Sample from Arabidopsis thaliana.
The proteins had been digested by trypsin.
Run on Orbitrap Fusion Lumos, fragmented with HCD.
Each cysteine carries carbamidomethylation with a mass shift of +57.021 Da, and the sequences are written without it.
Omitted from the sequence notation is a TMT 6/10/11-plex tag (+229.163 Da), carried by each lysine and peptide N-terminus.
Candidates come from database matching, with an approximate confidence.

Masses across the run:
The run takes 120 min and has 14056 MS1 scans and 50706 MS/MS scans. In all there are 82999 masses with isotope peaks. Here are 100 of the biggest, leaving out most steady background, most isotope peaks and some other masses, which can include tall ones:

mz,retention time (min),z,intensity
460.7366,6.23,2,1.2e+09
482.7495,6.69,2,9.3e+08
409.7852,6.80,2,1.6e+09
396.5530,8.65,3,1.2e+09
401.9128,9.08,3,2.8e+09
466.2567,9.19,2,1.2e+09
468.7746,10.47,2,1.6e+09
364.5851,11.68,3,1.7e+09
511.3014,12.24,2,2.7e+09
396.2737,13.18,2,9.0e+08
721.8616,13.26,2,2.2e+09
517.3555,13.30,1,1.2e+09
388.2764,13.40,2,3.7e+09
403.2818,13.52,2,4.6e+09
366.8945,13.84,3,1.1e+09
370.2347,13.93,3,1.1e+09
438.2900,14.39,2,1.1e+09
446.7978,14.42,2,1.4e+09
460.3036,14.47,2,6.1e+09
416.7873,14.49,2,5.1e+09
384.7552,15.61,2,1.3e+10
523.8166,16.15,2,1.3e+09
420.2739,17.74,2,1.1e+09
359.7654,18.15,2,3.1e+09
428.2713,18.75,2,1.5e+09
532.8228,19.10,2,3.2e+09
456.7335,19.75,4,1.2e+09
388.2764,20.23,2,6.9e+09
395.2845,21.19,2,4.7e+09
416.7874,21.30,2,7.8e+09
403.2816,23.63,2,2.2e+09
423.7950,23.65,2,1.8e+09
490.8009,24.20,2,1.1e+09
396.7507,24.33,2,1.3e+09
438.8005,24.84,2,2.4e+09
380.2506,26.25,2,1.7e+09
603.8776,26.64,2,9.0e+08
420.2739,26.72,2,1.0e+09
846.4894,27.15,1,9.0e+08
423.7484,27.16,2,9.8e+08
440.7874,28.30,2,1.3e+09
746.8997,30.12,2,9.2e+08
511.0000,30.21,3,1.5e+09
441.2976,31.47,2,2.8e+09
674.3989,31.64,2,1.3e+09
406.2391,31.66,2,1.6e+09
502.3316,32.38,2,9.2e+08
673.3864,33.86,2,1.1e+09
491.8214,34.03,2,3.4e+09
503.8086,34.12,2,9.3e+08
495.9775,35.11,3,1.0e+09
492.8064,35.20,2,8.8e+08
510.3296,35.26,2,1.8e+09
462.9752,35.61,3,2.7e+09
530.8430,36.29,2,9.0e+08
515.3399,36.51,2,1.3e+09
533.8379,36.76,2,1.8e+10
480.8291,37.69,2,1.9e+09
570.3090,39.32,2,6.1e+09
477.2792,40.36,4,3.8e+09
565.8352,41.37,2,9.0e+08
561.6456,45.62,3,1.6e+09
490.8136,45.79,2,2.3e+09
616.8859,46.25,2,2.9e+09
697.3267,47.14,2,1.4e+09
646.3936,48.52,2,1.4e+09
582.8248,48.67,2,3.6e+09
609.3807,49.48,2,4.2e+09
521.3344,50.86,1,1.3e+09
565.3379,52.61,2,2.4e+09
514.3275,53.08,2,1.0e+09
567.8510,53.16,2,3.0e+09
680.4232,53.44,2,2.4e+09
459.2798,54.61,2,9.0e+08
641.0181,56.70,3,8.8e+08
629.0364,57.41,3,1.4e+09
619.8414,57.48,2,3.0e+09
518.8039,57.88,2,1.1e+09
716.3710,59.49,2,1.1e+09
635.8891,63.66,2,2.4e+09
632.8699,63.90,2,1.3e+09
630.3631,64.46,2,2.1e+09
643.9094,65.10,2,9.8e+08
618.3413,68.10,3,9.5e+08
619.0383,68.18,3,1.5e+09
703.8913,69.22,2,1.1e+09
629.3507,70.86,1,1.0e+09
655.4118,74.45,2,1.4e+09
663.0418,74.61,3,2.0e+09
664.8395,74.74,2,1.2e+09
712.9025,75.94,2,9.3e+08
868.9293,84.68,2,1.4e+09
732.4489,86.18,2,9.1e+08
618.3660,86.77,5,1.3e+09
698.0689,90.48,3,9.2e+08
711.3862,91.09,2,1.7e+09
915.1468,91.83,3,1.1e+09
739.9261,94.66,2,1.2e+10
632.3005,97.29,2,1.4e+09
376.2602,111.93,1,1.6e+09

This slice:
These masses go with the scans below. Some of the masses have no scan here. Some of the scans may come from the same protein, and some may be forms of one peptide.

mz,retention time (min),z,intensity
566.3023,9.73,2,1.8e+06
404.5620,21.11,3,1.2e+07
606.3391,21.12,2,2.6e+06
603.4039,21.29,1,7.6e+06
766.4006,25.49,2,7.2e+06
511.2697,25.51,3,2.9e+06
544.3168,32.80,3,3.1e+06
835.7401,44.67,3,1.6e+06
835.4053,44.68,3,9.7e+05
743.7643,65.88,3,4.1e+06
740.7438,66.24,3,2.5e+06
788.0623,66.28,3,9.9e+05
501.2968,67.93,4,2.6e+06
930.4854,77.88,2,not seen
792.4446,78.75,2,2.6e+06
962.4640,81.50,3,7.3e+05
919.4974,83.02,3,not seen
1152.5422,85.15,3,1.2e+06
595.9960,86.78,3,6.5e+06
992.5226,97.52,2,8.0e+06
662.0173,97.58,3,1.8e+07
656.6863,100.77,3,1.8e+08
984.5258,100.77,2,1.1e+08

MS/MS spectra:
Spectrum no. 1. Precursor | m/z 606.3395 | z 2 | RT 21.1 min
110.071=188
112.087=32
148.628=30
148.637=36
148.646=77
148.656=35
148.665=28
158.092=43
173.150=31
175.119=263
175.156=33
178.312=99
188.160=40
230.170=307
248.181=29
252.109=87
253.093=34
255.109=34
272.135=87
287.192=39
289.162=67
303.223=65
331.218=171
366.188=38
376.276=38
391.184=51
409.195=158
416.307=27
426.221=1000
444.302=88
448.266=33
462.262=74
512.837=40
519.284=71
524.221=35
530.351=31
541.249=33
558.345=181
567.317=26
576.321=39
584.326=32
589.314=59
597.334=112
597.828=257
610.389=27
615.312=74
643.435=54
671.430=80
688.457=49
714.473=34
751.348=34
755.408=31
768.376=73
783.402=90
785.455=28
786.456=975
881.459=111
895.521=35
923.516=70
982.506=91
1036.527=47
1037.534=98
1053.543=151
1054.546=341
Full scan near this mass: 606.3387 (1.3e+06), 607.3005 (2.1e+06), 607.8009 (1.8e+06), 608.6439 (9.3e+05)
Possible sequences:
1) TLNLDHNR, probability 0.99
From: Probably inactive leucine-rich repeat receptor-like protein kinase IMK2 (IMK2, Q9SCT4)
Marked peaks:
110.071=188 H immonium
112.087=32 R-NH3 immonium
148.628=30 ?
148.637=36 ?
148.646=77 ?
148.656=35 ?
148.665=28 ?
158.092=43 y1-NH3
173.150=31 ?
175.119=263 y1
175.156=33 ?
178.312=99 ?
188.160=40 ?
230.170=307 cleaved tag
248.181=29 ?
252.109=87 HN internal
253.093=34 DH internal
255.109=34 ?
272.135=87 y2-NH3
287.192=39 ?
289.162=67 y2
303.223=65 a1
331.218=171 b1
366.188=38 ?
376.276=38 ?
391.184=51 ?
409.195=158 y3-NH3
416.307=27 a2
426.221=1000 y3
444.302=88 b2
448.266=33 ?
462.262=74 b6 2+
512.837=40 ?
519.284=71 b7 2+
524.221=35 y4-NH3
530.351=31 a3
541.249=33 y4
558.345=181 b3
567.317=26 ?
576.321=39 ?
584.326=32 ?
589.314=59 ?
597.334=112 p-H2O 2+
597.828=257 p-NH3 2+
610.389=27 ?
615.312=74 ?
643.435=54 a4
671.430=80 b4
688.457=49 ?
714.473=34 ?
751.348=34 y6-NH3
755.408=31 ?
768.376=73 y6
783.402=90 ?
785.455=28 ?
786.456=975 b5
881.459=111 y7
895.521=35 a6
923.516=70 b6
982.506=91 ?
1036.527=47 ?
1037.534=98 ?
1053.543=151 ?
1054.546=341 ?

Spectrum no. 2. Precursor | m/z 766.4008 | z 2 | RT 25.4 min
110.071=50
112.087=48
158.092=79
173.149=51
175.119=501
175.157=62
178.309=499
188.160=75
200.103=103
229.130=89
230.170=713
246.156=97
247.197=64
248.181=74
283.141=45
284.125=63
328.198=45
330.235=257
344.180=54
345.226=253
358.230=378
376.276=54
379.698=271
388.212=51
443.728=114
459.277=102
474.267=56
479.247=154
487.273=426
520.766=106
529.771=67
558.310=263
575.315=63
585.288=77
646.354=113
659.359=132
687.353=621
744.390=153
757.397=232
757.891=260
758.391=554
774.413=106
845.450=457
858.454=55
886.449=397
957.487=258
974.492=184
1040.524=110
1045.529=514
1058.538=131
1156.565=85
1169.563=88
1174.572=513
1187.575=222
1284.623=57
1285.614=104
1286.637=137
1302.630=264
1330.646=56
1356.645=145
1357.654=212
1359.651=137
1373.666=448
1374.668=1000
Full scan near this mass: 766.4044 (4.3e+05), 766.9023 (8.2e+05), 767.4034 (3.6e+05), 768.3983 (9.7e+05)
Possible sequences:
1) QEAEAQATEVAR, probability 0.99
From: SH3 domain-containing protein 2 (SH3P2, Q8VWF1)
Marked peaks:
110.071=50 ?
112.087=48 R-NH3 immonium
158.092=79 y1-NH3
173.149=51 ?
175.119=501 y1
175.157=62 ?
178.309=499 ?
188.160=75 ?
200.103=103 AQ internal
229.130=89 y2-NH3
230.170=713 cleaved tag
246.156=97 y2
247.197=64 ?
248.181=74 ?
283.141=45 ?
284.125=63 ?
328.198=45 y3-NH3
330.235=257 a1
344.180=54 ?
345.226=253 y3
358.230=378 b1
376.276=54 ?
379.698=271 ?
388.212=51 ?
443.728=114 ?
459.277=102 a2
474.267=56 y4
479.247=154 ?
487.273=426 b2
520.766=106 ?
529.771=67 ?
558.310=263 b3
575.315=63 y5
585.288=77 ?
646.354=113 y6
659.359=132 a4
687.353=621 b4
744.390=153 ?
757.397=232 p-H2O 2+
757.891=260 p-NH3 2+
758.391=554 b5
774.413=106 y7
845.450=457 y8
858.454=55 a6
886.449=397 b6
957.487=258 b7
974.492=184 y9
1040.524=110 b8-H2O
1045.529=514 y10
1058.538=131 b8
1156.565=85 y11-H2O
1169.563=88 b9-H2O
1174.572=513 y11
1187.575=222 b9
1284.623=57 ?
1285.614=104 ?
1286.637=137 b10
1302.630=264 ?
1330.646=56 ?
1356.645=145 ?
1357.654=212 ?
1359.651=137 ?
1373.666=448 ?
1374.668=1000 ?

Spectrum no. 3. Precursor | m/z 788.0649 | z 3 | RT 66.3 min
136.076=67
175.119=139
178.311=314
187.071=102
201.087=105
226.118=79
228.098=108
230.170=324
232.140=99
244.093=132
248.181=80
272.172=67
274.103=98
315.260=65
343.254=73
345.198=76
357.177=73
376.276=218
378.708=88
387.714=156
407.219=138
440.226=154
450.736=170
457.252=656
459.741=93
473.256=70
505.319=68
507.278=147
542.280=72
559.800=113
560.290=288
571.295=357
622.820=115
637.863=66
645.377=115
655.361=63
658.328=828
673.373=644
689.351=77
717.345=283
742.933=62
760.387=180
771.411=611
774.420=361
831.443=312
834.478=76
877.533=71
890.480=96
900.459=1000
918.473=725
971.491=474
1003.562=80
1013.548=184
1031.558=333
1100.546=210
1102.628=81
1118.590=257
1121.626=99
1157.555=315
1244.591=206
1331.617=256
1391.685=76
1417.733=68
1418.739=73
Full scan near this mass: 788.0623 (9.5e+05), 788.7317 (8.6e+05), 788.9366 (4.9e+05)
Possible sequences:
1) DQSITGSLSSGEAEISNPQGR, probability 0.99
From: Uncharacterized protein At5g49220 (At5g49220, Q8VZK6)
Marked peaks:
136.076=67 ?
175.119=139 y1
178.311=314 ?
187.071=102 GE internal
201.087=105 EA internal
226.118=79 PQ internal
228.098=108 ?
230.170=324 cleaved tag
232.140=99 y2
244.093=132 ?
248.181=80 ?
272.172=67 ?
274.103=98 SGE internal
315.260=65 ?
343.254=73 ?
345.198=76 b1
357.177=73 ?
376.276=218 ?
378.708=88 ?
387.714=156 ?
407.219=138 ?
440.226=154 y4-NH3
450.736=170 y8 2+
457.252=656 y4
459.741=93 ?
473.256=70 b2
505.319=68 ?
507.278=147 ?
542.280=72 b3-H2O
559.800=113 ?
560.290=288 b3
571.295=357 y5
622.820=115 ?
637.863=66 ?
645.377=115 a4
655.361=63 b4-H2O
658.328=828 y6
673.373=644 b4
689.351=77 ?
717.345=283 ?
742.933=62 ?
760.387=180 ?
771.411=611 y7
774.420=361 b5
831.443=312 b6
834.478=76 ?
877.533=71 ?
890.480=96 a7
900.459=1000 y8
918.473=725 b7
971.491=474 y9
1003.562=80 a8
1013.548=184 b8-H2O
1031.558=333 b8
1100.546=210 ?
1102.628=81 ?
1118.590=257 b9
1121.626=99 ?
1157.555=315 y11
1244.591=206 y12
1331.617=256 y13
1391.685=76 b12
1417.733=68 ?
1418.739=73 ?

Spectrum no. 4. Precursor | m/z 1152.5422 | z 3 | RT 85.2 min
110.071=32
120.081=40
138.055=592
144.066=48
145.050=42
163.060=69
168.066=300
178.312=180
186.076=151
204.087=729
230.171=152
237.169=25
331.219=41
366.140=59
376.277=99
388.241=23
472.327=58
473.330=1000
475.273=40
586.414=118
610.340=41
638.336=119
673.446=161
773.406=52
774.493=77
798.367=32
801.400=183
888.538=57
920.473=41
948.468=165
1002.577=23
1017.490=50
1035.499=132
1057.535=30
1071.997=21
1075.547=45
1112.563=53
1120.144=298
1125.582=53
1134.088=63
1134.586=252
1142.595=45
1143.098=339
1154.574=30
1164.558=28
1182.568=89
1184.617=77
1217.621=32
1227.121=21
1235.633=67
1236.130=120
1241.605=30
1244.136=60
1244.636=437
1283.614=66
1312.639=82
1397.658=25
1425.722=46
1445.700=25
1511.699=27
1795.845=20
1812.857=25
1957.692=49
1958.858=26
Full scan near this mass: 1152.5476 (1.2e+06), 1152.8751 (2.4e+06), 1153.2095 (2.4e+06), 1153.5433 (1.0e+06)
Possible sequences:
1) LSQEGETTPASDGETCHLAEETASSLSYVR as its M+1 isotope, probability 0.60
From: Chromatin structure-remodeling complex protein SYD (SYD, F4IHS2), if the peptide is right
Marked peaks:
110.071=32 H immonium
120.081=40 ?
138.055=592 ?
144.066=48 ?
145.050=42 ?
163.060=69 ?
168.066=300 ?
178.312=180 ?
186.076=151 ?
204.087=729 ?
230.171=152 cleaved tag
237.169=25 ?
331.219=41 ?
366.140=59 ?
376.277=99 ?
388.241=23 ?
472.327=58 ?
473.330=1000 ?
475.273=40 ?
586.414=118 ?
610.340=41 ?
638.336=119 ?
673.446=161 ?
773.406=52 ?
774.493=77 ?
798.367=32 ?
801.400=183 ?
888.538=57 ?
920.473=41 ?
948.468=165 ?
1002.577=23 ?
1017.490=50 ?
1035.499=132 ?
1057.535=30 b8-H2O
1071.997=21 b18 2+
1075.547=45 b8
1112.563=53 y10
1120.144=298 ?
1125.582=53 ?
1134.088=63 ?
1134.586=252 ?
1142.595=45 ?
1143.098=339 ?
1154.574=30 ?
1164.558=28 ?
1182.568=89 ?
1184.617=77 ?
1217.621=32 ?
1227.121=21 ?
1235.633=67 ?
1236.130=120 ?
1241.605=30 y11
1244.136=60 ?
1244.636=437 ?
1283.614=66 ?
1312.639=82 y12
1397.658=25 ?
1425.722=46 y13
1445.700=25 b12
1511.699=27 ?
1795.845=20 ?
1812.857=25 ?
1957.692=49 ?
1958.858=26 ?

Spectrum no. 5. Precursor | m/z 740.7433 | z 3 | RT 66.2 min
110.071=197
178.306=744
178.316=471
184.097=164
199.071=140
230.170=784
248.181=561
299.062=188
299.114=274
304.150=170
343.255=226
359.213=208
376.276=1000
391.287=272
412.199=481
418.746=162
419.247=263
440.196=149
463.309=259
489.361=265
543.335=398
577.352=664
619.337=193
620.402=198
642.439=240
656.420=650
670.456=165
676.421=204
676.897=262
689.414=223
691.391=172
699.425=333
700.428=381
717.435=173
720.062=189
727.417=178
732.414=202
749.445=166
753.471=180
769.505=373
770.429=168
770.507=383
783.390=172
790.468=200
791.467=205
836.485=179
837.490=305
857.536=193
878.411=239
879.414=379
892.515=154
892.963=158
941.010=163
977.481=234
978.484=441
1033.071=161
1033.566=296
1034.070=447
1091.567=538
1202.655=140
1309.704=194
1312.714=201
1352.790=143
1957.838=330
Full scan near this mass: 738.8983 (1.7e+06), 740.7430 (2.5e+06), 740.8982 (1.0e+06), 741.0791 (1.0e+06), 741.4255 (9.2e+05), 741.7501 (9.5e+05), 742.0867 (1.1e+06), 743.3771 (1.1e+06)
Possible sequences:
1) EAILLSSEEQTNVNSK, probability 0.99
From: Chromatin structure-remodeling complex protein SYD (SYD, F4IHS2)
Marked peaks:
110.071=197 ?
178.306=744 ?
178.316=471 ?
184.097=164 ?
199.071=140 ?
230.170=784 cleaved tag
248.181=561 ?
299.062=188 ?
299.114=274 ?
304.150=170 ?
343.255=226 ?
359.213=208 b1
376.276=1000 y1
391.287=272 ?
412.199=481 ?
418.746=162 ?
419.247=263 ?
440.196=149 ?
463.309=259 y2
489.361=265 ?
543.335=398 b3
577.352=664 y3
619.337=193 ?
620.402=198 ?
642.439=240 ?
656.420=650 b4
670.456=165 ?
676.421=204 y4
676.897=262 ?
689.414=223 ?
691.391=172 ?
699.425=333 ?
700.428=381 ?
717.435=173 ?
720.062=189 ?
727.417=178 ?
732.414=202 ?
749.445=166 ?
753.471=180 ?
769.505=373 b5
770.429=168 ?
770.507=383 ?
783.390=172 ?
790.468=200 y5
791.467=205 y5 isotope
836.485=179 ?
837.490=305 ?
857.536=193 ?
878.411=239 ?
879.414=379 ?
892.515=154 ?
892.963=158 ?
941.010=163 ?
977.481=234 ?
978.484=441 ?
1033.071=161 ?
1033.566=296 ?
1034.070=447 ?
1091.567=538 ?
1202.655=140 ?
1309.704=194 ?
1312.714=201 ?
1352.790=143 ?
1957.838=330 ?

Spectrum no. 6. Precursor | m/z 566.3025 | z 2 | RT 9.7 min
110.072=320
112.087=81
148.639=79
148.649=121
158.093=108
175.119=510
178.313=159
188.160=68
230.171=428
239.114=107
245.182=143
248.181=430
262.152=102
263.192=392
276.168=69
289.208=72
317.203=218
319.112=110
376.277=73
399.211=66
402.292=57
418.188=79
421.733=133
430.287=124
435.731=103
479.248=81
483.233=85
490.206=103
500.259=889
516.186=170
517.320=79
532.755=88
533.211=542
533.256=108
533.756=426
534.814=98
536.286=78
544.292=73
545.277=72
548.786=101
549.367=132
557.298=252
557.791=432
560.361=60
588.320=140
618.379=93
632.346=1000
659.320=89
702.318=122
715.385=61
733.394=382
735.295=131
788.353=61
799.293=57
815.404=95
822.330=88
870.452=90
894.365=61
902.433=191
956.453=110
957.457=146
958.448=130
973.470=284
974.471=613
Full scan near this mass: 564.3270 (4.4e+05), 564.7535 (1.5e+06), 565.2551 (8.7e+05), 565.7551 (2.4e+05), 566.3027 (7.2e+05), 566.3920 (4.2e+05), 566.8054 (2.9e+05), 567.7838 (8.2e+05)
Possible sequences:
1) SISDTHSR, probability 0.99
From: Ethanolamine-phosphate cytidylyltransferase (PECT1, Q9ZVI9)
Marked peaks:
110.072=320 H immonium
112.087=81 R-NH3 immonium
148.639=79 ?
148.649=121 ?
158.093=108 y1-NH3
175.119=510 y1
178.313=159 ?
188.160=68 ?
230.171=428 cleaved tag
239.114=107 TH internal
245.182=143 ?
248.181=430 ?
262.152=102 y2
263.192=392 ?
276.168=69 ?
289.208=72 a1
317.203=218 b1
319.112=110 ?
376.277=73 ?
399.211=66 y3
402.292=57 a2
418.188=79 ?
421.733=133 ?
430.287=124 b2
435.731=103 b6 2+
479.248=81 b7 2+
483.233=85 y4-NH3
490.206=103 ?
500.259=889 y4
516.186=170 ?
517.320=79 b3
532.755=88 ?
533.211=542 ?
533.256=108 ?
533.756=426 ?
534.814=98 ?
536.286=78 ?
544.292=73 ?
545.277=72 ?
548.786=101 ?
549.367=132 ?
557.298=252 p-H2O 2+
557.791=432 p-NH3 2+
560.361=60 ?
588.320=140 ?
618.379=93 ?
632.346=1000 b4
659.320=89 ?
702.318=122 y6
715.385=61 b5-H2O
733.394=382 b5
735.295=131 ?
788.353=61 ?
799.293=57 ?
815.404=95 y7
822.330=88 ?
870.452=90 b6
894.365=61 ?
902.433=191 ?
956.453=110 ?
957.457=146 ?
958.448=130 ?
973.470=284 ?
974.471=613 ?

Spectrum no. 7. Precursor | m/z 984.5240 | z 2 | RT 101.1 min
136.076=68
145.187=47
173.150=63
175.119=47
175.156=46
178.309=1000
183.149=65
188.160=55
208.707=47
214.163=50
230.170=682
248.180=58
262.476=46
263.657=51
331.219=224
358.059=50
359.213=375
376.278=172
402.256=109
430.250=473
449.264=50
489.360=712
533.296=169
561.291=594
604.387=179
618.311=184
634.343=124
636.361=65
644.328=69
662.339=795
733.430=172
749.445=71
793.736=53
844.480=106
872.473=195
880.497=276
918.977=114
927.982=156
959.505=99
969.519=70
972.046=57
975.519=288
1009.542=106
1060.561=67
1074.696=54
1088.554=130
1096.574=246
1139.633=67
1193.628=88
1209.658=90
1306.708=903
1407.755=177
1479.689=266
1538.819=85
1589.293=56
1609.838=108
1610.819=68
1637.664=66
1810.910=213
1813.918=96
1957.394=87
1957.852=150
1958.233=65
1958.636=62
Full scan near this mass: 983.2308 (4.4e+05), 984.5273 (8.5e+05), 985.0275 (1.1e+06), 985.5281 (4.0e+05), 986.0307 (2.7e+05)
Possible sequences:
1) EAMTPLSEFEDKL, probability 0.99
From: Elongation factor 2 (LOS1, Q9ASR1)
Marked peaks:
136.076=68 ?
145.187=47 ?
173.150=63 ?
175.119=47 ?
175.156=46 ?
178.309=1000 ?
183.149=65 ?
188.160=55 ?
208.707=47 ?
214.163=50 ?
230.170=682 cleaved tag
248.180=58 ?
262.476=46 ?
263.657=51 ?
331.219=224 a1
358.059=50 ?
359.213=375 b1
376.278=172 ?
402.256=109 a2
430.250=473 b2
449.264=50 ?
489.360=712 y2
533.296=169 a3
561.291=594 b3
604.387=179 y3
618.311=184 ?
634.343=124 a4
636.361=65 ?
644.328=69 b4-H2O
662.339=795 b4
733.430=172 y4
749.445=71 ?
793.736=53 ?
844.480=106 a6
872.473=195 b6
880.497=276 y5
918.977=114 b12 2+
927.982=156 ?
959.505=99 b7
969.519=70 ?
972.046=57 ?
975.519=288 p-H2O 2+
1009.542=106 y6
1060.561=67 a8
1074.696=54 ?
1088.554=130 b8
1096.574=246 y7
1139.633=67 ?
1193.628=88 ?
1209.658=90 y8
1306.708=903 y9
1407.755=177 y10
1479.689=266 b11
1538.819=85 ?
1589.293=56 ?
1609.838=108 y12
1610.819=68 ?
1637.664=66 ?
1810.910=213 ?
1813.918=96 ?
1957.394=87 ?
1957.852=150 ?
1958.233=65 ?
1958.636=62 ?

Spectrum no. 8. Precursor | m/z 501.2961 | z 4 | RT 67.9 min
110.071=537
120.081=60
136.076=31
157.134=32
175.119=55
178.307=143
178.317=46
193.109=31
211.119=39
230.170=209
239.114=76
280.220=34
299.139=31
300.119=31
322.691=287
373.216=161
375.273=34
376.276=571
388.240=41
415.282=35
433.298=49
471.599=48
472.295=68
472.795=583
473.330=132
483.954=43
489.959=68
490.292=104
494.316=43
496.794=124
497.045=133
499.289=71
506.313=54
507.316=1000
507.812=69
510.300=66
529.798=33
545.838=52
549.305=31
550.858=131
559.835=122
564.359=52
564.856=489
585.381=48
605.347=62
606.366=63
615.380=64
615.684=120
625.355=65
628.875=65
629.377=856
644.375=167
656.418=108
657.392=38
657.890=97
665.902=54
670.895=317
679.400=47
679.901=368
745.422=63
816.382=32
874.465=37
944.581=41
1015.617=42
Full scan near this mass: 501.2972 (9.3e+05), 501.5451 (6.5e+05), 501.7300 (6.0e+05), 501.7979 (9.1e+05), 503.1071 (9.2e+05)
Possible sequences:
1) KLEDAIETHMK, probability 0.99
From: DNA-directed RNA polymerase I subunit 1 (NRPA1, Q9SVY0)
Marked peaks:
110.071=537 H immonium
120.081=60 ?
136.076=31 ?
157.134=32 ?
175.119=55 ?
178.307=143 ?
178.317=46 ?
193.109=31 ?
211.119=39 TH-CO internal
230.170=209 cleaved tag
239.114=76 TH internal
280.220=34 ?
299.139=31 ?
300.119=31 ?
322.691=287 y3 2+
373.216=161 y4 2+
375.273=34 ?
376.276=571 y1
388.240=41 ?
415.282=35 b3 2+
433.298=49 ?
471.599=48 ?
472.295=68 ?
472.795=583 b4 2+
473.330=132 ?
483.954=43 ?
489.959=68 ?
490.292=104 y2-NH3
494.316=43 ?
496.794=124 p-H2O 4+
497.045=133 p-NH3 4+
499.289=71 b9 3+
506.313=54 ?
507.316=1000 y2
507.812=69 ?
510.300=66 ?
529.798=33 y7 2+
545.838=52 ?
549.305=31 ?
550.858=131 ?
559.835=122 ?
564.359=52 ?
564.856=489 b6 2+
585.381=48 ?
605.347=62 ?
606.366=63 ?
615.380=64 ?
615.684=120 ?
625.355=65 ?
628.875=65 ?
629.377=856 b7 2+
644.375=167 y3
656.418=108 ?
657.392=38 ?
657.890=97 ?
665.902=54 ?
670.895=317 b8-H2O 2+
679.400=47 ?
679.901=368 b8 2+
745.422=63 y4
816.382=32 ?
874.465=37 y5
944.581=41 b4
1015.617=42 b5

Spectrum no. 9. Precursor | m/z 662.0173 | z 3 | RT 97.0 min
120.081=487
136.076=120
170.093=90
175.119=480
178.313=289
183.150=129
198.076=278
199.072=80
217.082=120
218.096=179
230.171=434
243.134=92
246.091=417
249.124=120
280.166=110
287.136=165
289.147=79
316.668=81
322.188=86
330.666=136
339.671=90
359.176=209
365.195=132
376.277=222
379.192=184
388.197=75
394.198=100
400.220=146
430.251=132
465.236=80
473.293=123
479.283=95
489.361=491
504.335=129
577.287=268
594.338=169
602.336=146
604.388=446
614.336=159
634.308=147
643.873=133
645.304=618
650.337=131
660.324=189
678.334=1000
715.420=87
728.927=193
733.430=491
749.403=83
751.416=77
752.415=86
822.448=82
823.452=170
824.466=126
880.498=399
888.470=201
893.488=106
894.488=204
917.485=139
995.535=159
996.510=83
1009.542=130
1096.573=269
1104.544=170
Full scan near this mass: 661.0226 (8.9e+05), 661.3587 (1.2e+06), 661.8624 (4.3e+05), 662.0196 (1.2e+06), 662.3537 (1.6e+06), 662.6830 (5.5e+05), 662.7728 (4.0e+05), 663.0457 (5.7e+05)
Compared with scan 7, this peptide measures about 16.00 Da heavier. Recurring here: that scan's b2, y2, y3, y4, y5, y6 and y7. Shifted by that mass: that scan's b3 to 577.29, b4 to 678.33, b6 to 888.47, b8 to 1104.54.
Possible sequences:
1) EAM[Oxidation]TPLSEFEDKL, probability 0.99
From: Elongation factor 2 (LOS1, Q9ASR1)
Marked peaks:
120.081=487 F immonium
136.076=120 ?
170.093=90 ?
175.119=480 ?
178.313=289 ?
183.150=129 ?
198.076=278 ?
199.072=80 ?
217.082=120 ?
218.096=179 ?
230.171=434 cleaved tag
243.134=92 ?
246.091=417 ?
249.124=120 ?
280.166=110 ?
287.136=165 ?
289.147=79 ?
316.668=81 ?
322.188=86 ?
330.666=136 ?
339.671=90 ?
359.176=209 ?
365.195=132 ?
376.277=222 ?
379.192=184 ?
388.197=75 ?
394.198=100 ?
400.220=146 ?
430.251=132 b2
465.236=80 ?
473.293=123 ?
479.283=95 ?
489.361=491 y2
504.335=129 ?
577.287=268 b3
594.338=169 ?
602.336=146 EDK internal
604.388=446 y3
614.336=159 b4-CH4SO
634.308=147 ?
643.873=133 ?
645.304=618 ?
650.337=131 a4
660.324=189 b4-H2O
678.334=1000 b4
715.420=87 y4-H2O
728.927=193 ?
733.430=491 y4
749.403=83 FEDK internal
751.416=77 ?
752.415=86 ?
822.448=82 ?
823.452=170 ?
824.466=126 ?
880.498=399 y5
888.470=201 b6
893.488=106 ?
894.488=204 ?
917.485=139 ?
995.535=159 ?
996.510=83 ?
1009.542=130 y6
1096.573=269 y7
1104.544=170 b8

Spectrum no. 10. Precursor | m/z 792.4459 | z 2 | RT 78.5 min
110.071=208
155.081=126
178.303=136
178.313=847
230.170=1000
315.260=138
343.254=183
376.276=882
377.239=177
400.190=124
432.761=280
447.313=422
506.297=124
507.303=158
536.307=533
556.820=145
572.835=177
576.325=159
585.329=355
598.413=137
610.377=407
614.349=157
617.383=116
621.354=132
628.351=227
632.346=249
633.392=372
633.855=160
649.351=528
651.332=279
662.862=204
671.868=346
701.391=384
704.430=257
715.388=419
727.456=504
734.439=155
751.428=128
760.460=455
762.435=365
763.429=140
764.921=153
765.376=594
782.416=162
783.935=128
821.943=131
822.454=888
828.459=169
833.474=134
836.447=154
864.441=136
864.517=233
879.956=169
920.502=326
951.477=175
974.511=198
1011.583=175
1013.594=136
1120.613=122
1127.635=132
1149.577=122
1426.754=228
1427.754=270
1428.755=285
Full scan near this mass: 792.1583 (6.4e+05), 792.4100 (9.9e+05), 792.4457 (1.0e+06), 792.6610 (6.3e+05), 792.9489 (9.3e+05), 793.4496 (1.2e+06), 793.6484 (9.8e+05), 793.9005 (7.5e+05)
Possible sequences:
1) FSGQIPDSFK, probability 0.85
From: Cell wall hydroxyproline-rich glycoprotein (At2g19780, A0A654EUA1)
Marked peaks:
110.071=208 ?
155.081=126 ?
178.303=136 ?
178.313=847 ?
230.170=1000 cleaved tag
315.260=138 ?
343.254=183 ?
376.276=882 y1
377.239=177 b1
400.190=124 ?
432.761=280 ?
447.313=422 ?
506.297=124 ?
507.303=158 ?
536.307=533 ?
556.820=145 ?
572.835=177 ?
576.325=159 ?
585.329=355 ?
598.413=137 ?
610.377=407 y3
614.349=157 ?
617.383=116 ?
621.354=132 a4
628.351=227 ?
632.346=249 ?
633.392=372 ?
633.855=160 ?
649.351=528 b4
651.332=279 ?
662.862=204 ?
671.868=346 ?
701.391=384 ?
704.430=257 ?
715.388=419 ?
727.456=504 ?
734.439=155 a5
751.428=128 ?
760.460=455 ?
762.435=365 b5
763.429=140 ?
764.921=153 ?
765.376=594 ?
782.416=162 ?
783.935=128 p-NH3 2+
821.943=131 ?
822.454=888 y5
828.459=169 ?
833.474=134 ?
836.447=154 ?
864.441=136 ?
864.517=233 ?
879.956=169 ?
920.502=326 ?
951.477=175 ?
974.511=198 b7
1011.583=175 ?
1013.594=136 ?
1120.613=122 y8
1127.635=132 ?
1149.577=122 ?
1426.754=228 ?
1427.754=270 ?
1428.755=285 ?

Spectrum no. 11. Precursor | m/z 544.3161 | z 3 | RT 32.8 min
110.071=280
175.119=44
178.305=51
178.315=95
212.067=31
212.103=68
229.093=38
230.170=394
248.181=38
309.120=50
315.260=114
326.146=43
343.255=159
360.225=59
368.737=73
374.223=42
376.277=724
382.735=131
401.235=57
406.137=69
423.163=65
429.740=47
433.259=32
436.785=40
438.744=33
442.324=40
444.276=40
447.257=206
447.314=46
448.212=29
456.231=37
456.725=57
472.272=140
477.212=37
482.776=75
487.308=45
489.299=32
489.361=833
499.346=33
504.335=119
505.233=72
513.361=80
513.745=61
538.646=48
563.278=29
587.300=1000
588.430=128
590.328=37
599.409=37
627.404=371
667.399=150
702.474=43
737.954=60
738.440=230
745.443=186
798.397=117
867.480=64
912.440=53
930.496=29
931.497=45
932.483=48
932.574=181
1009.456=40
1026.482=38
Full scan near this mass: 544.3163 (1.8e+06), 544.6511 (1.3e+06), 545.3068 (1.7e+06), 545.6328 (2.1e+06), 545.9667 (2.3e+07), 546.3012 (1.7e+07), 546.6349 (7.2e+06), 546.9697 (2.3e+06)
Possible sequences:
1) IVANHEAYQK, probability 0.99
From: Ethanolamine-phosphate cytidylyltransferase (PECT1, Q9ZVI9)
Marked peaks:
110.071=280 H immonium
175.119=44 ?
178.305=51 ?
178.315=95 ?
212.067=31 ?
212.103=68 ?
229.093=38 ?
230.170=394 cleaved tag
248.181=38 ?
309.120=50 ?
315.260=114 a1
326.146=43 ?
343.255=159 b1
360.225=59 ?
368.737=73 ?
374.223=42 b5-NH3 2+
376.277=724 y1
382.735=131 b5 2+
401.235=57 ?
406.137=69 ?
423.163=65 ?
429.740=47 ?
433.259=32 ?
436.785=40 ?
438.744=33 b6-NH3 2+
442.324=40 b2
444.276=40 ?
447.257=206 b6 2+
447.314=46 ?
448.212=29 ?
456.231=37 ?
456.725=57 ?
472.272=140 ?
477.212=37 ?
482.776=75 b7 2+
487.308=45 y2-NH3
489.299=32 ?
489.361=833 ?
499.346=33 ?
504.335=119 y2
505.233=72 ?
513.361=80 b3
513.745=61 ?
538.646=48 p-NH3 3+
563.278=29 ?
587.300=1000 ?
588.430=128 ?
590.328=37 ?
599.409=37 a4
627.404=371 b4
667.399=150 y3
702.474=43 ?
737.954=60 ?
738.440=230 y4
745.443=186 ?
798.397=117 ?
867.480=64 y5
912.440=53 ?
930.496=29 ?
931.497=45 ?
932.483=48 ?
932.574=181 ?
1009.456=40 ?
1026.482=38 ?

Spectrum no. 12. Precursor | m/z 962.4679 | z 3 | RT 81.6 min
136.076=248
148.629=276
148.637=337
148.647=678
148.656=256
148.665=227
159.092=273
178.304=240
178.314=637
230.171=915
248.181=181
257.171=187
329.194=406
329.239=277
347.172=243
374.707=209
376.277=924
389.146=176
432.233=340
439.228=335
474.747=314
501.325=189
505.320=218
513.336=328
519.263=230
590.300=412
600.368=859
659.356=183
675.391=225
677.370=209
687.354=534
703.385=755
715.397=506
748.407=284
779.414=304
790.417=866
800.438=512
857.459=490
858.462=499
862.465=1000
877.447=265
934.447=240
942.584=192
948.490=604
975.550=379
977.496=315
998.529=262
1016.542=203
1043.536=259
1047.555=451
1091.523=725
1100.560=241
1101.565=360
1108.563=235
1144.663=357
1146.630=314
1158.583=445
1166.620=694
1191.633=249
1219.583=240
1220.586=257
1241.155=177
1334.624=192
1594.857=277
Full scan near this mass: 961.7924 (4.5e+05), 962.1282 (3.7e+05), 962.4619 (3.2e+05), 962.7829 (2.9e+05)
Possible sequences:
1) GESSLSWDQNMDNSQIFDSHK as its M+2 isotope, probability 0.80
From: Chromatin structure-remodeling complex protein SYD (SYD, F4IHS2), if the peptide is right
Marked peaks:
136.076=248 ?
148.629=276 ?
148.637=337 ?
148.647=678 ?
148.656=256 ?
148.665=227 ?
159.092=273 W immonium
178.304=240 ?
178.314=637 ?
230.171=915 cleaved tag
248.181=181 ?
257.171=187 y2 2+
329.194=406 ?
329.239=277 ?
347.172=243 ?
374.707=209 ?
376.277=924 y1
389.146=176 SWD internal
432.233=340 ?
439.228=335 ?
474.747=314 ?
501.325=189 ?
505.320=218 ?
513.336=328 y2
519.263=230 ?
590.300=412 b4
600.368=859 y3
659.356=183 ?
675.391=225 a5
677.370=209 ?
687.354=534 ?
703.385=755 b5
715.397=506 y4
748.407=284 ?
779.414=304 ?
790.417=866 b6
800.438=512 ?
857.459=490 ?
858.462=499 ?
862.465=1000 y5
877.447=265 ?
934.447=240 ?
942.584=192 ?
948.490=604 ?
975.550=379 y6
977.496=315 ?
998.529=262 ?
1016.542=203 ?
1043.536=259 ?
1047.555=451 ?
1091.523=725 b8
1100.560=241 ?
1101.565=360 ?
1108.563=235 ?
1144.663=357 ?
1146.630=314 ?
1158.583=445 ?
1166.620=694 ?
1191.633=249 ?
1219.583=240 b9
1220.586=257 b9 isotope
1241.155=177 ?
1334.624=192 ?
1594.857=277 ?

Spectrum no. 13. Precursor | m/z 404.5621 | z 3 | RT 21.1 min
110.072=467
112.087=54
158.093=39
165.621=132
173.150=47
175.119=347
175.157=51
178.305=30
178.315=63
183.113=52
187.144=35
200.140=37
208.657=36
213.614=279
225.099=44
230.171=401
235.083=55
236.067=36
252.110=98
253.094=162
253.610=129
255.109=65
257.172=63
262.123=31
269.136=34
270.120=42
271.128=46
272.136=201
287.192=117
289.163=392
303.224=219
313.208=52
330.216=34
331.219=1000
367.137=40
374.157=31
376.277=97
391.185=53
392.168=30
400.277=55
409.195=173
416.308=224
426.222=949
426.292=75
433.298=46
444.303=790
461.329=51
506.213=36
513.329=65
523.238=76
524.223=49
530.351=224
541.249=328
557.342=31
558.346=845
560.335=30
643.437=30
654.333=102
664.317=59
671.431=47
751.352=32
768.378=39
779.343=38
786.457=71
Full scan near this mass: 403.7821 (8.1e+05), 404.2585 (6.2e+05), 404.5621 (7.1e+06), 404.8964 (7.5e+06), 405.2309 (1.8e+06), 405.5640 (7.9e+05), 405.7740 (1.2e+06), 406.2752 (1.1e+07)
Same neutral mass as scan 1, in a different charge state and at about the same time. Shared peaks include scan 1's b3, b4, b5, y1, y2, y3, y4 and y6.
Possible sequences:
1) TLNLDHNR, probability 0.99
From: Probably inactive leucine-rich repeat receptor-like protein kinase IMK2 (IMK2, Q9SCT4)
Marked peaks:
110.072=467 H immonium
112.087=54 R-NH3 immonium
158.093=39 y1-NH3
165.621=132 ?
173.150=47 ?
175.119=347 y1
175.157=51 ?
178.305=30 ?
178.315=63 ?
183.113=52 ?
187.144=35 ?
200.140=37 ?
208.657=36 ?
213.614=279 y3 2+
225.099=44 DH-CO internal
230.171=401 cleaved tag
235.083=55 ?
236.067=36 ?
252.110=98 HN internal
253.094=162 DH internal
253.610=129 ?
255.109=65 ?
257.172=63 ?
262.123=31 y4-H2O 2+
269.136=34 ?
270.120=42 ?
271.128=46 y4 2+
272.136=201 y2-NH3
287.192=117 ?
289.163=392 y2
303.224=219 a1
313.208=52 ?
330.216=34 ?
331.219=1000 b1
367.137=40 DHN internal
374.157=31 ?
376.277=97 ?
391.185=53 ?
392.168=30 ?
400.277=55 ?
409.195=173 y3-NH3
416.308=224 a2
426.222=949 y3
426.292=75 b2-H2O
433.298=46 ?
444.303=790 b2
461.329=51 ?
506.213=36 ?
513.329=65 ?
523.238=76 y4-H2O
524.223=49 y4-NH3
530.351=224 a3
541.249=328 y4
557.342=31 ?
558.346=845 b3
560.335=30 ?
643.437=30 a4
654.333=102 y5
664.317=59 ?
671.431=47 b4
751.352=32 y6-NH3
768.378=39 y6
779.343=38 ?
786.457=71 b5

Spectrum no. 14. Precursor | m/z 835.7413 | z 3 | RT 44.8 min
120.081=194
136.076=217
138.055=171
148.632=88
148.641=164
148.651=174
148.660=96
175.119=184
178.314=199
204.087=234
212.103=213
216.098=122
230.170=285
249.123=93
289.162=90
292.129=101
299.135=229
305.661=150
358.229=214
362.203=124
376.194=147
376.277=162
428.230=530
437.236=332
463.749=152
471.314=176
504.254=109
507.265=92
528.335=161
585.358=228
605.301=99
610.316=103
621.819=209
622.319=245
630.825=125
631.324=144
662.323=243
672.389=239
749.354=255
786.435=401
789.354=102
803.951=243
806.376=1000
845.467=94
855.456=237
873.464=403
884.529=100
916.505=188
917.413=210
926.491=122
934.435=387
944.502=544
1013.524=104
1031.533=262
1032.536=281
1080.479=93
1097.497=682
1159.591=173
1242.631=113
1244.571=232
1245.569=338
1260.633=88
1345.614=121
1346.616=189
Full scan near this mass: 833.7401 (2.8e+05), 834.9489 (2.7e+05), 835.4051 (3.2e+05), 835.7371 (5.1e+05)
Possible sequences:
1) QLGGSNSASQTFYQGSGTQSNR as its M+1 isotope, probability 0.99
From: Chromatin structure-remodeling complex protein SYD (SYD, F4IHS2)
Marked peaks:
120.081=194 F immonium
136.076=217 Y immonium
138.055=171 ?
148.632=88 ?
148.641=164 ?
148.651=174 ?
148.660=96 ?
175.119=184 y1
178.314=199 ?
204.087=234 ?
212.103=213 ?
216.098=122 SQ internal
230.170=285 cleaved tag
249.123=93 TF internal
289.162=90 y2
292.129=101 YQ internal
299.135=229 ?
305.661=150 ?
358.229=214 b1
362.203=124 ?
376.194=147 y3
376.277=162 ?
428.230=530 ?
437.236=332 ?
463.749=152 ?
471.314=176 b2
504.254=109 y4
507.265=92 ?
528.335=161 b3
585.358=228 b4
605.301=99 y5
610.316=103 ?
621.819=209 ?
622.319=245 ?
630.825=125 ?
631.324=144 ?
662.323=243 y6
672.389=239 b5
749.354=255 y7
786.435=401 b6
789.354=102 y8-NH3
803.951=243 ?
806.376=1000 y8
845.467=94 a7
855.456=237 b7-H2O
873.464=403 b7
884.529=100 ?
916.505=188 a8
917.413=210 y9-NH3
926.491=122 b8-H2O
934.435=387 y9
944.502=544 b8
1013.524=104 b9-H2O
1031.533=262 b9
1032.536=281 b9 isotope
1080.479=93 y10-NH3
1097.497=682 y10
1159.591=173 b10
1242.631=113 b11-H2O
1244.571=232 y11
1245.569=338 y11 isotope
1260.633=88 b11
1345.614=121 y12
1346.616=189 y12 isotope

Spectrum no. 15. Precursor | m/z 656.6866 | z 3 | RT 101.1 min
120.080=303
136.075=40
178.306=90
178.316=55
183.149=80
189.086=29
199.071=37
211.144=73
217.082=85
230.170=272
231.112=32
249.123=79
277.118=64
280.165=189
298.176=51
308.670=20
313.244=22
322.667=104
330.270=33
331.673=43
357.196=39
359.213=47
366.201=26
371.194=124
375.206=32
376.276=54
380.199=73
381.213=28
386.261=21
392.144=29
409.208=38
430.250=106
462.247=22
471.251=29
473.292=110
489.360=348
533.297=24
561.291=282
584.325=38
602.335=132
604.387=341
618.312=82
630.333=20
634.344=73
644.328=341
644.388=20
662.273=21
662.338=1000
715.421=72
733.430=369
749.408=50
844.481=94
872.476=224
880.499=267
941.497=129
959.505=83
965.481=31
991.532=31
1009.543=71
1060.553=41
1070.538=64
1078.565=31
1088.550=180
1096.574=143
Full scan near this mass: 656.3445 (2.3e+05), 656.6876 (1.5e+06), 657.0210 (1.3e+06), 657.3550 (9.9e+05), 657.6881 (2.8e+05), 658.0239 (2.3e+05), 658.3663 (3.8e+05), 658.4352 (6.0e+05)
The same neutral mass as scan 7, at another charge and at about the same time. The peaks in common include scan 7's b7, b8, y2, y3, y4, y5, y6 and y7.
Possible sequences:
1) EAMTPLSEFEDKL, probability 0.99
From: Elongation factor 2 (LOS1, Q9ASR1)
Marked peaks:
120.080=303 F immonium
136.075=40 ?
178.306=90 ?
178.316=55 ?
183.149=80 PL-CO internal
189.086=29 SE-CO internal
199.071=37 SE-H2O internal
211.144=73 PL internal
217.082=85 SE internal
230.170=272 cleaved tag
231.112=32 ?
249.123=79 EF-CO internal
277.118=64 EF internal
280.165=189 PLS-H2O internal
298.176=51 PLS internal
308.670=20 ?
313.244=22 ?
322.667=104 ?
330.270=33 ?
331.673=43 ?
357.196=39 ?
359.213=47 b1
366.201=26 ?
371.194=124 ?
375.206=32 ?
376.276=54 ?
380.199=73 ?
381.213=28 ?
386.261=21 ?
392.144=29 FED internal
409.208=38 ?
430.250=106 b2
462.247=22 ?
471.251=29 ?
473.292=110 DK internal
489.360=348 y2
533.297=24 a3
561.291=282 b3
584.325=38 EDK-H2O internal
602.335=132 EDK internal
604.387=341 y3
618.312=82 ?
630.333=20 ?
634.344=73 a4
644.328=341 b4-H2O
644.388=20 ?
662.273=21 ?
662.338=1000 b4
715.421=72 y4-H2O
733.430=369 y4
749.408=50 FEDK internal
844.481=94 a6
872.476=224 b6
880.499=267 y5
941.497=129 b7-H2O
959.505=83 b7
965.481=31 ?
991.532=31 y6-H2O
1009.543=71 y6
1060.553=41 a8
1070.538=64 b8-H2O
1078.565=31 y7-H2O
1088.550=180 b8
1096.574=143 y7

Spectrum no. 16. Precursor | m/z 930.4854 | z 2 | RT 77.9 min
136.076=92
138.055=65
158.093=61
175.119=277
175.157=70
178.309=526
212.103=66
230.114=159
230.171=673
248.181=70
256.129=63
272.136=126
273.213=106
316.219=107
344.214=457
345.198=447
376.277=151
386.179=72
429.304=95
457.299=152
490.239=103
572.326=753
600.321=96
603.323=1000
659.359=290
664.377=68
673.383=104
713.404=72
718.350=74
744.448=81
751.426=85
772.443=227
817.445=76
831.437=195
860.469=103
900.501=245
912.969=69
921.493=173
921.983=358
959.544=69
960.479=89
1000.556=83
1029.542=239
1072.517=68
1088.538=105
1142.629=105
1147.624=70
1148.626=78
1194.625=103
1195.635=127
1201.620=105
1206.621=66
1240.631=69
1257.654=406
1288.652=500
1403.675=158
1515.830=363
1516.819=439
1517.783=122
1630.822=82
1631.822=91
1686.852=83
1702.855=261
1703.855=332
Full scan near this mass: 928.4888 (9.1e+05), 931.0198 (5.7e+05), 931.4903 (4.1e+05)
Possible sequences:
1) NLDSLQELDLSNNR, probability 0.99
From: Cell wall hydroxyproline-rich glycoprotein (At2g19780, A0A654EUA1)
Marked peaks:
136.076=92 ?
138.055=65 ?
158.093=61 y1-NH3
175.119=277 y1
175.157=70 ?
178.309=526 ?
212.103=66 ?
230.114=159 ?
230.171=673 cleaved tag
248.181=70 ?
256.129=63 ?
272.136=126 y2-NH3
273.213=106 ?
316.219=107 a1
344.214=457 b1
345.198=447 ?
376.277=151 ?
386.179=72 y3-NH3
429.304=95 a2
457.299=152 b2
490.239=103 y4
572.326=753 b3
600.321=96 ?
603.323=1000 y5
659.359=290 b4
664.377=68 ?
673.383=104 ?
713.404=72 ?
718.350=74 y6
744.448=81 a5
751.426=85 ?
772.443=227 b5
817.445=76 ?
831.437=195 y7
860.469=103 ?
900.501=245 b6
912.969=69 ?
921.493=173 p-H2O 2+
921.983=358 p-NH3 2+
959.544=69 ?
960.479=89 y8
1000.556=83 ?
1029.542=239 b7
1072.517=68 ?
1088.538=105 y9
1142.629=105 b8
1147.624=70 ?
1148.626=78 ?
1194.625=103 ?
1195.635=127 ?
1201.620=105 y10
1206.621=66 ?
1240.631=69 b9-NH3
1257.654=406 b9
1288.652=500 y11
1403.675=158 y12
1515.830=363 ?
1516.819=439 ?
1517.783=122 ?
1630.822=82 ?
1631.822=91 ?
1686.852=83 ?
1702.855=261 ?
1703.855=332 ?

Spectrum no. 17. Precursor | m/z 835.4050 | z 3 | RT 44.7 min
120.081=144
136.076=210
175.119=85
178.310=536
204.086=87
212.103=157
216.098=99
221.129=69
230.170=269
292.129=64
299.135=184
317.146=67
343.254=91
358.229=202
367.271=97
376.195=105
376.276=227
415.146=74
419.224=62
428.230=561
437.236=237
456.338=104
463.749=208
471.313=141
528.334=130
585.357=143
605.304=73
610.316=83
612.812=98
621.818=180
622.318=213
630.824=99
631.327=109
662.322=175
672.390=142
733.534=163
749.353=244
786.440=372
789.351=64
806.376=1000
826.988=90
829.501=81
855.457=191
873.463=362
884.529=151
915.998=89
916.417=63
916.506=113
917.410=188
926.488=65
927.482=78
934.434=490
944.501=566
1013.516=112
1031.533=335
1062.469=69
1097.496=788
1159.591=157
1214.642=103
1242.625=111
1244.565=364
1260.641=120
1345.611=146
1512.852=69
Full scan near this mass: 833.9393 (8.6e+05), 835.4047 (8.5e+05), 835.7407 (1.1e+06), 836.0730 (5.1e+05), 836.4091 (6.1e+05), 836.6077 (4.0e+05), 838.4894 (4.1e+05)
Possible sequences:
1) QLGGSNSASQTFYQGSGTQSNR, probability 0.99
From: Chromatin structure-remodeling complex protein SYD (SYD, F4IHS2)
Marked peaks:
120.081=144 F immonium
136.076=210 Y immonium
175.119=85 y1
178.310=536 ?
204.086=87 ?
212.103=157 ?
216.098=99 SQ internal
221.129=69 ?
230.170=269 cleaved tag
292.129=64 YQ internal
299.135=184 SQT-H2O internal
317.146=67 SQT internal
343.254=91 ?
358.229=202 b1
367.271=97 ?
376.195=105 y3
376.276=227 ?
415.146=74 ?
419.224=62 ?
428.230=561 ?
437.236=237 ?
456.338=104 ?
463.749=208 ?
471.313=141 b2
528.334=130 b3
585.357=143 b4
605.304=73 y5
610.316=83 ?
612.812=98 ?
621.818=180 ?
622.318=213 ?
630.824=99 ?
631.327=109 ?
662.322=175 y6
672.390=142 b5
733.534=163 ?
749.353=244 y7
786.440=372 ?
789.351=64 y8-NH3
806.376=1000 y8
826.988=90 ?
829.501=81 ?
855.457=191 b7-H2O
873.463=362 b7
884.529=151 ?
915.998=89 ?
916.417=63 y9-H2O
916.506=113 a8
917.410=188 y9-NH3
926.488=65 b8-H2O
927.482=78 b8-NH3
934.434=490 y9
944.501=566 b8
1013.516=112 b9-H2O
1031.533=335 b9
1062.469=69 ?
1097.496=788 y10
1159.591=157 b10
1214.642=103 ?
1242.625=111 b11-H2O
1244.565=364 y11
1260.641=120 b11
1345.611=146 y12
1512.852=69 ?

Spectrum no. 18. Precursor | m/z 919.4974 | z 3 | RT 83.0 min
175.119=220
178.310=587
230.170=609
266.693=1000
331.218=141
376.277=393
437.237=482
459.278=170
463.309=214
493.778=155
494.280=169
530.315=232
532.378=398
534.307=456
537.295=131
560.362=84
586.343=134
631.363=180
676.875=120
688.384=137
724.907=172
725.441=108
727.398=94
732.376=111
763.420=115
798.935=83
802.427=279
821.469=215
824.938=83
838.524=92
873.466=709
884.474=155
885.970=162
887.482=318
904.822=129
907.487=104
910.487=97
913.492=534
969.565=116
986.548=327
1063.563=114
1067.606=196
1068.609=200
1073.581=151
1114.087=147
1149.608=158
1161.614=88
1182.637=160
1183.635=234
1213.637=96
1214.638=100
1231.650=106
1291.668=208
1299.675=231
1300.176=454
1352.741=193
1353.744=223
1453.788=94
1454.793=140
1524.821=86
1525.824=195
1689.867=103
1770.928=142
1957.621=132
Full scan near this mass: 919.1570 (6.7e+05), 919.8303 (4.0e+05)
Possible sequences:
1) TQATGNAISSAATGLDFVSSDKR as its M+1 isotope, probability 0.99
From: Chromatin structure-remodeling complex protein SYD (SYD, F4IHS2)
Marked peaks:
175.119=220 y1
178.310=587 ?
230.170=609 cleaved tag
266.693=1000 y2 2+
331.218=141 b1
376.277=393 ?
437.237=482 ?
459.278=170 b2
463.309=214 ?
493.778=155 ?
494.280=169 ?
530.315=232 b3
532.378=398 y2
534.307=456 y7 2+
537.295=131 ?
560.362=84 ?
586.343=134 ?
631.363=180 b4
676.875=120 y10 2+
688.384=137 b5
724.907=172 ?
725.441=108 ?
727.398=94 y11 2+
732.376=111 ?
763.420=115 ?
798.935=83 ?
802.427=279 b6
821.469=215 y5
824.938=83 ?
838.524=92 ?
873.466=709 b7
884.474=155 ?
885.970=162 ?
887.482=318 ?
904.822=129 ?
907.487=104 ?
910.487=97 ?
913.492=534 p-NH3 3+
969.565=116 ?
986.548=327 b8
1063.563=114 ?
1067.606=196 y7
1068.609=200 y7 isotope
1073.581=151 b9
1114.087=147 ?
1149.608=158 ?
1161.614=88 ?
1182.637=160 y8
1183.635=234 y8 isotope
1213.637=96 b11-H2O
1214.638=100 b11-H2O isotope
1231.650=106 b11
1291.668=208 ?
1299.675=231 ?
1300.176=454 ?
1352.741=193 y10
1353.744=223 y10 isotope
1453.788=94 y11
1454.793=140 y11 isotope
1524.821=86 y12
1525.824=195 y12 isotope
1689.867=103 ?
1770.928=142 ?
1957.621=132 ?

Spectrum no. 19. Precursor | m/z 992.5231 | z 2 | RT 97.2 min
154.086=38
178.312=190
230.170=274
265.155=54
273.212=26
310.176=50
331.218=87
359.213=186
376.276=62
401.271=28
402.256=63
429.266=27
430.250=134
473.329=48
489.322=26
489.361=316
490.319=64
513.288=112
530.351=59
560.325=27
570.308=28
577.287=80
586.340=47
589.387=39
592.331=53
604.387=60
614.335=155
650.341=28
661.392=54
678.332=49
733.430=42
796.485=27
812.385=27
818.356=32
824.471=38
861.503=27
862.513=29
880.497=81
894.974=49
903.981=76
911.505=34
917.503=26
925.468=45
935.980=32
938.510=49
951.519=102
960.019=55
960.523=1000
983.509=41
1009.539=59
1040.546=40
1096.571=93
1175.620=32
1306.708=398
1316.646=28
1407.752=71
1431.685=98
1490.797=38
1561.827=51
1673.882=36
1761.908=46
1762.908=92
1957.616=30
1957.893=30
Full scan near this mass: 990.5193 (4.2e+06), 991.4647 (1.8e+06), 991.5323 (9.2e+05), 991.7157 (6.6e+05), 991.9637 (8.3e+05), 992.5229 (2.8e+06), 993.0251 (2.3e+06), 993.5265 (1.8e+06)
The same neutral mass as scan 9, at another charge and at about the same time. Recurring here: scan 9's b3, b4, y2, y3, y4, y5, y6 and y7.
Possible sequences:
1) EAM[Oxidation]TPLSEFEDKL, probability 0.99
From: Elongation factor 2 (LOS1, Q9ASR1)
Marked peaks:
154.086=38 ?
178.312=190 ?
230.170=274 cleaved tag
265.155=54 ?
273.212=26 ?
310.176=50 ?
331.218=87 a1
359.213=186 b1
376.276=62 ?
401.271=28 ?
402.256=63 a2
429.266=27 ?
430.250=134 b2
473.329=48 ?
489.322=26 ?
489.361=316 y2
490.319=64 ?
513.288=112 b3-CH4SO
530.351=59 ?
560.325=27 ?
570.308=28 ?
577.287=80 b3
586.340=47 ?
589.387=39 ?
592.331=53 ?
604.387=60 y3
614.335=155 b4-CH4SO
650.341=28 a4
661.392=54 ?
678.332=49 b4
733.430=42 y4
796.485=27 ?
812.385=27 ?
818.356=32 ?
824.471=38 b6-CH4SO
861.503=27 ?
862.513=29 ?
880.497=81 y5
894.974=49 ?
903.981=76 ?
911.505=34 b7-CH4SO
917.503=26 ?
925.468=45 ?
935.980=32 ?
938.510=49 ?
951.519=102 ?
960.019=55 ?
960.523=1000 p-CH4SO 2+
983.509=41 p-H2O 2+
1009.539=59 y6
1040.546=40 b8-CH4SO
1096.571=93 y7
1175.620=32 ?
1306.708=398 y9
1316.646=28 ?
1407.752=71 y10
1431.685=98 b11-CH4SO
1490.797=38 y11-CH4SO
1561.827=51 y12-CH4SO
1673.882=36 ?
1761.908=46 ?
1762.908=92 ?
1957.616=30 ?
1957.893=30 ?

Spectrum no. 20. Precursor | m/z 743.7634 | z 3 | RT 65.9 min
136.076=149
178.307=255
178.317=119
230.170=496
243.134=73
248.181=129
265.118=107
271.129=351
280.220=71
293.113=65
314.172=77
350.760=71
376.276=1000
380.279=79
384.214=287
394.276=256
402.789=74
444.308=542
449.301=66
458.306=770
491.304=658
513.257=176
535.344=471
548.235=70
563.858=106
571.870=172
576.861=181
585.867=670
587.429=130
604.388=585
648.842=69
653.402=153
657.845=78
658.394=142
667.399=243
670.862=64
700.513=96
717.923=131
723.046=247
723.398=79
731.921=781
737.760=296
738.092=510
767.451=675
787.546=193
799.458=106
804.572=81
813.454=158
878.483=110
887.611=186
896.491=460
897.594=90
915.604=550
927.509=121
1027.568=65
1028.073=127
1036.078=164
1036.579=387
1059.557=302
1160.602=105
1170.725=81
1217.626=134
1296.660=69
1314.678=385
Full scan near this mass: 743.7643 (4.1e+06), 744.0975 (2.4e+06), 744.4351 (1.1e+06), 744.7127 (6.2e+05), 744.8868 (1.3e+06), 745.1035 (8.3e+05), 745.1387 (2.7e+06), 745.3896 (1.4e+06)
Possible sequences:
1) SAGKLVAFDDYLDK, probability 0.75
From: N-acetyl-D-glucosamine kinase (AXX17_ATUG04420, A0A178U7M8), if the peptide is right
Marked peaks:
136.076=149 Y immonium
178.307=255 ?
178.317=119 ?
230.170=496 cleaved tag
243.134=73 ?
248.181=129 ?
265.118=107 ?
271.129=351 ?
280.220=71 ?
293.113=65 ?
314.172=77 ?
350.760=71 ?
376.276=1000 y1
380.279=79 ?
384.214=287 ?
394.276=256 ?
402.789=74 ?
444.308=542 ?
449.301=66 b5-H2O 2+
458.306=770 b5 2+
491.304=658 y2
513.257=176 ?
535.344=471 ?
548.235=70 ?
563.858=106 ?
571.870=172 ?
576.861=181 ?
585.867=670 ?
587.429=130 ?
604.388=585 y3
648.842=69 y9-H2O 2+
653.402=153 ?
657.845=78 y9 2+
658.394=142 ?
667.399=243 ?
670.862=64 ?
700.513=96 ?
717.923=131 ?
723.046=247 ?
723.398=79 ?
731.921=781 b10 2+
737.760=296 p-H2O 3+
738.092=510 p-NH3 3+
767.451=675 y4
787.546=193 ?
799.458=106 ?
804.572=81 ?
813.454=158 b11 2+
878.483=110 ?
887.611=186 a5
896.491=460 ?
897.594=90 b5-H2O
915.604=550 b5
927.509=121 b13 2+
1027.568=65 ?
1028.073=127 ?
1036.078=164 ?
1036.579=387 ?
1059.557=302 ?
1160.602=105 ?
1170.725=81 ?
1217.626=134 ?
1296.660=69 y9-H2O
1314.678=385 y9

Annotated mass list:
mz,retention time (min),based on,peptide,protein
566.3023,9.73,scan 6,SISDTHSR,PECT1
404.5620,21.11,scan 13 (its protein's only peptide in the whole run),TLNLDHNR,IMK2 (rests on one peptide)
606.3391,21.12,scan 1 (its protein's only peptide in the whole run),TLNLDHNR,IMK2 (rests on one peptide)
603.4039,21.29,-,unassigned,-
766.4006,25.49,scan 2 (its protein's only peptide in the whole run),QEAEAQATEVAR,SH3P2 (rests on one peptide)
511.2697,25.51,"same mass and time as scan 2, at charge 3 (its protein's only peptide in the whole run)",QEAEAQATEVAR,SH3P2 (rests on one peptide)
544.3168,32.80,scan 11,IVANHEAYQK,PECT1
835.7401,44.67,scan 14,QLGGSNSASQTFYQGSGTQSNR as its M+1 isotope,SYD
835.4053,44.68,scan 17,QLGGSNSASQTFYQGSGTQSNR,SYD
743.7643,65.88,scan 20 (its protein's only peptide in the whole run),SAGKLVAFDDYLDK (uncertain),"N-acetyl-D-glucosamine kinase (A0A178U7M8), if the peptide is right (rests on one peptide)"
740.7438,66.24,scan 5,EAILLSSEEQTNVNSK,SYD
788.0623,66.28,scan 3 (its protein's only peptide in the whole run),DQSITGSLSSGEAEISNPQGR,Uncharacterized protein At5g49220 (Q8VZK6) (rests on one peptide)
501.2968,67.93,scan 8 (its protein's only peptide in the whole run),KLEDAIETHMK,NRPA1 (rests on one peptide)
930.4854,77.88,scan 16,NLDSLQELDLSNNR,Cell wall hydroxyproline-rich glycoprotein (A0A654EUA1)
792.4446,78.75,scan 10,FSGQIPDSFK,Cell wall hydroxyproline-rich glycoprotein (A0A654EUA1)
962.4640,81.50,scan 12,GESSLSWDQNMDNSQIFDSHK as its M+2 isotope (uncertain),"SYD, if the peptide is right"
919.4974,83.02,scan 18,TQATGNAISSAATGLDFVSSDKR as its M+1 isotope,SYD
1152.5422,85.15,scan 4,LSQEGETTPASDGETCHLAEETASSLSYVR as its M+1 isotope (uncertain),"SYD, if the peptide is right"
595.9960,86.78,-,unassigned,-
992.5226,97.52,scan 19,EAM[Oxidation]TPLSEFEDKL,LOS1
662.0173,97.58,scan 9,EAM[Oxidation]TPLSEFEDKL,LOS1
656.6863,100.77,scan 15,EAMTPLSEFEDKL,LOS1
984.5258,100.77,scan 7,EAMTPLSEFEDKL,LOS1

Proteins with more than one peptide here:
- Scans 5, 14, 17 and 18: 3 peptides of Chromatin structure-remodeling complex protein SYD (SYD, F4IHS2). These scans cover residues 127-148, 1472-1494 and 2084-2099 of its 3574 residues. Scans 4 and 12 may belong here too.
- Scans 6 and 11: 2 peptides of Ethanolamine-phosphate cytidylyltransferase (PECT1, Q9ZVI9). These scans cover residues 197-204 and 390-399 of its 421 residues.
- Scans 10 and 16: 2 peptides of Cell wall hydroxyproline-rich glycoprotein (At2g19780, A0A654EUA1). These scans cover residues 145-168 of its 402 residues.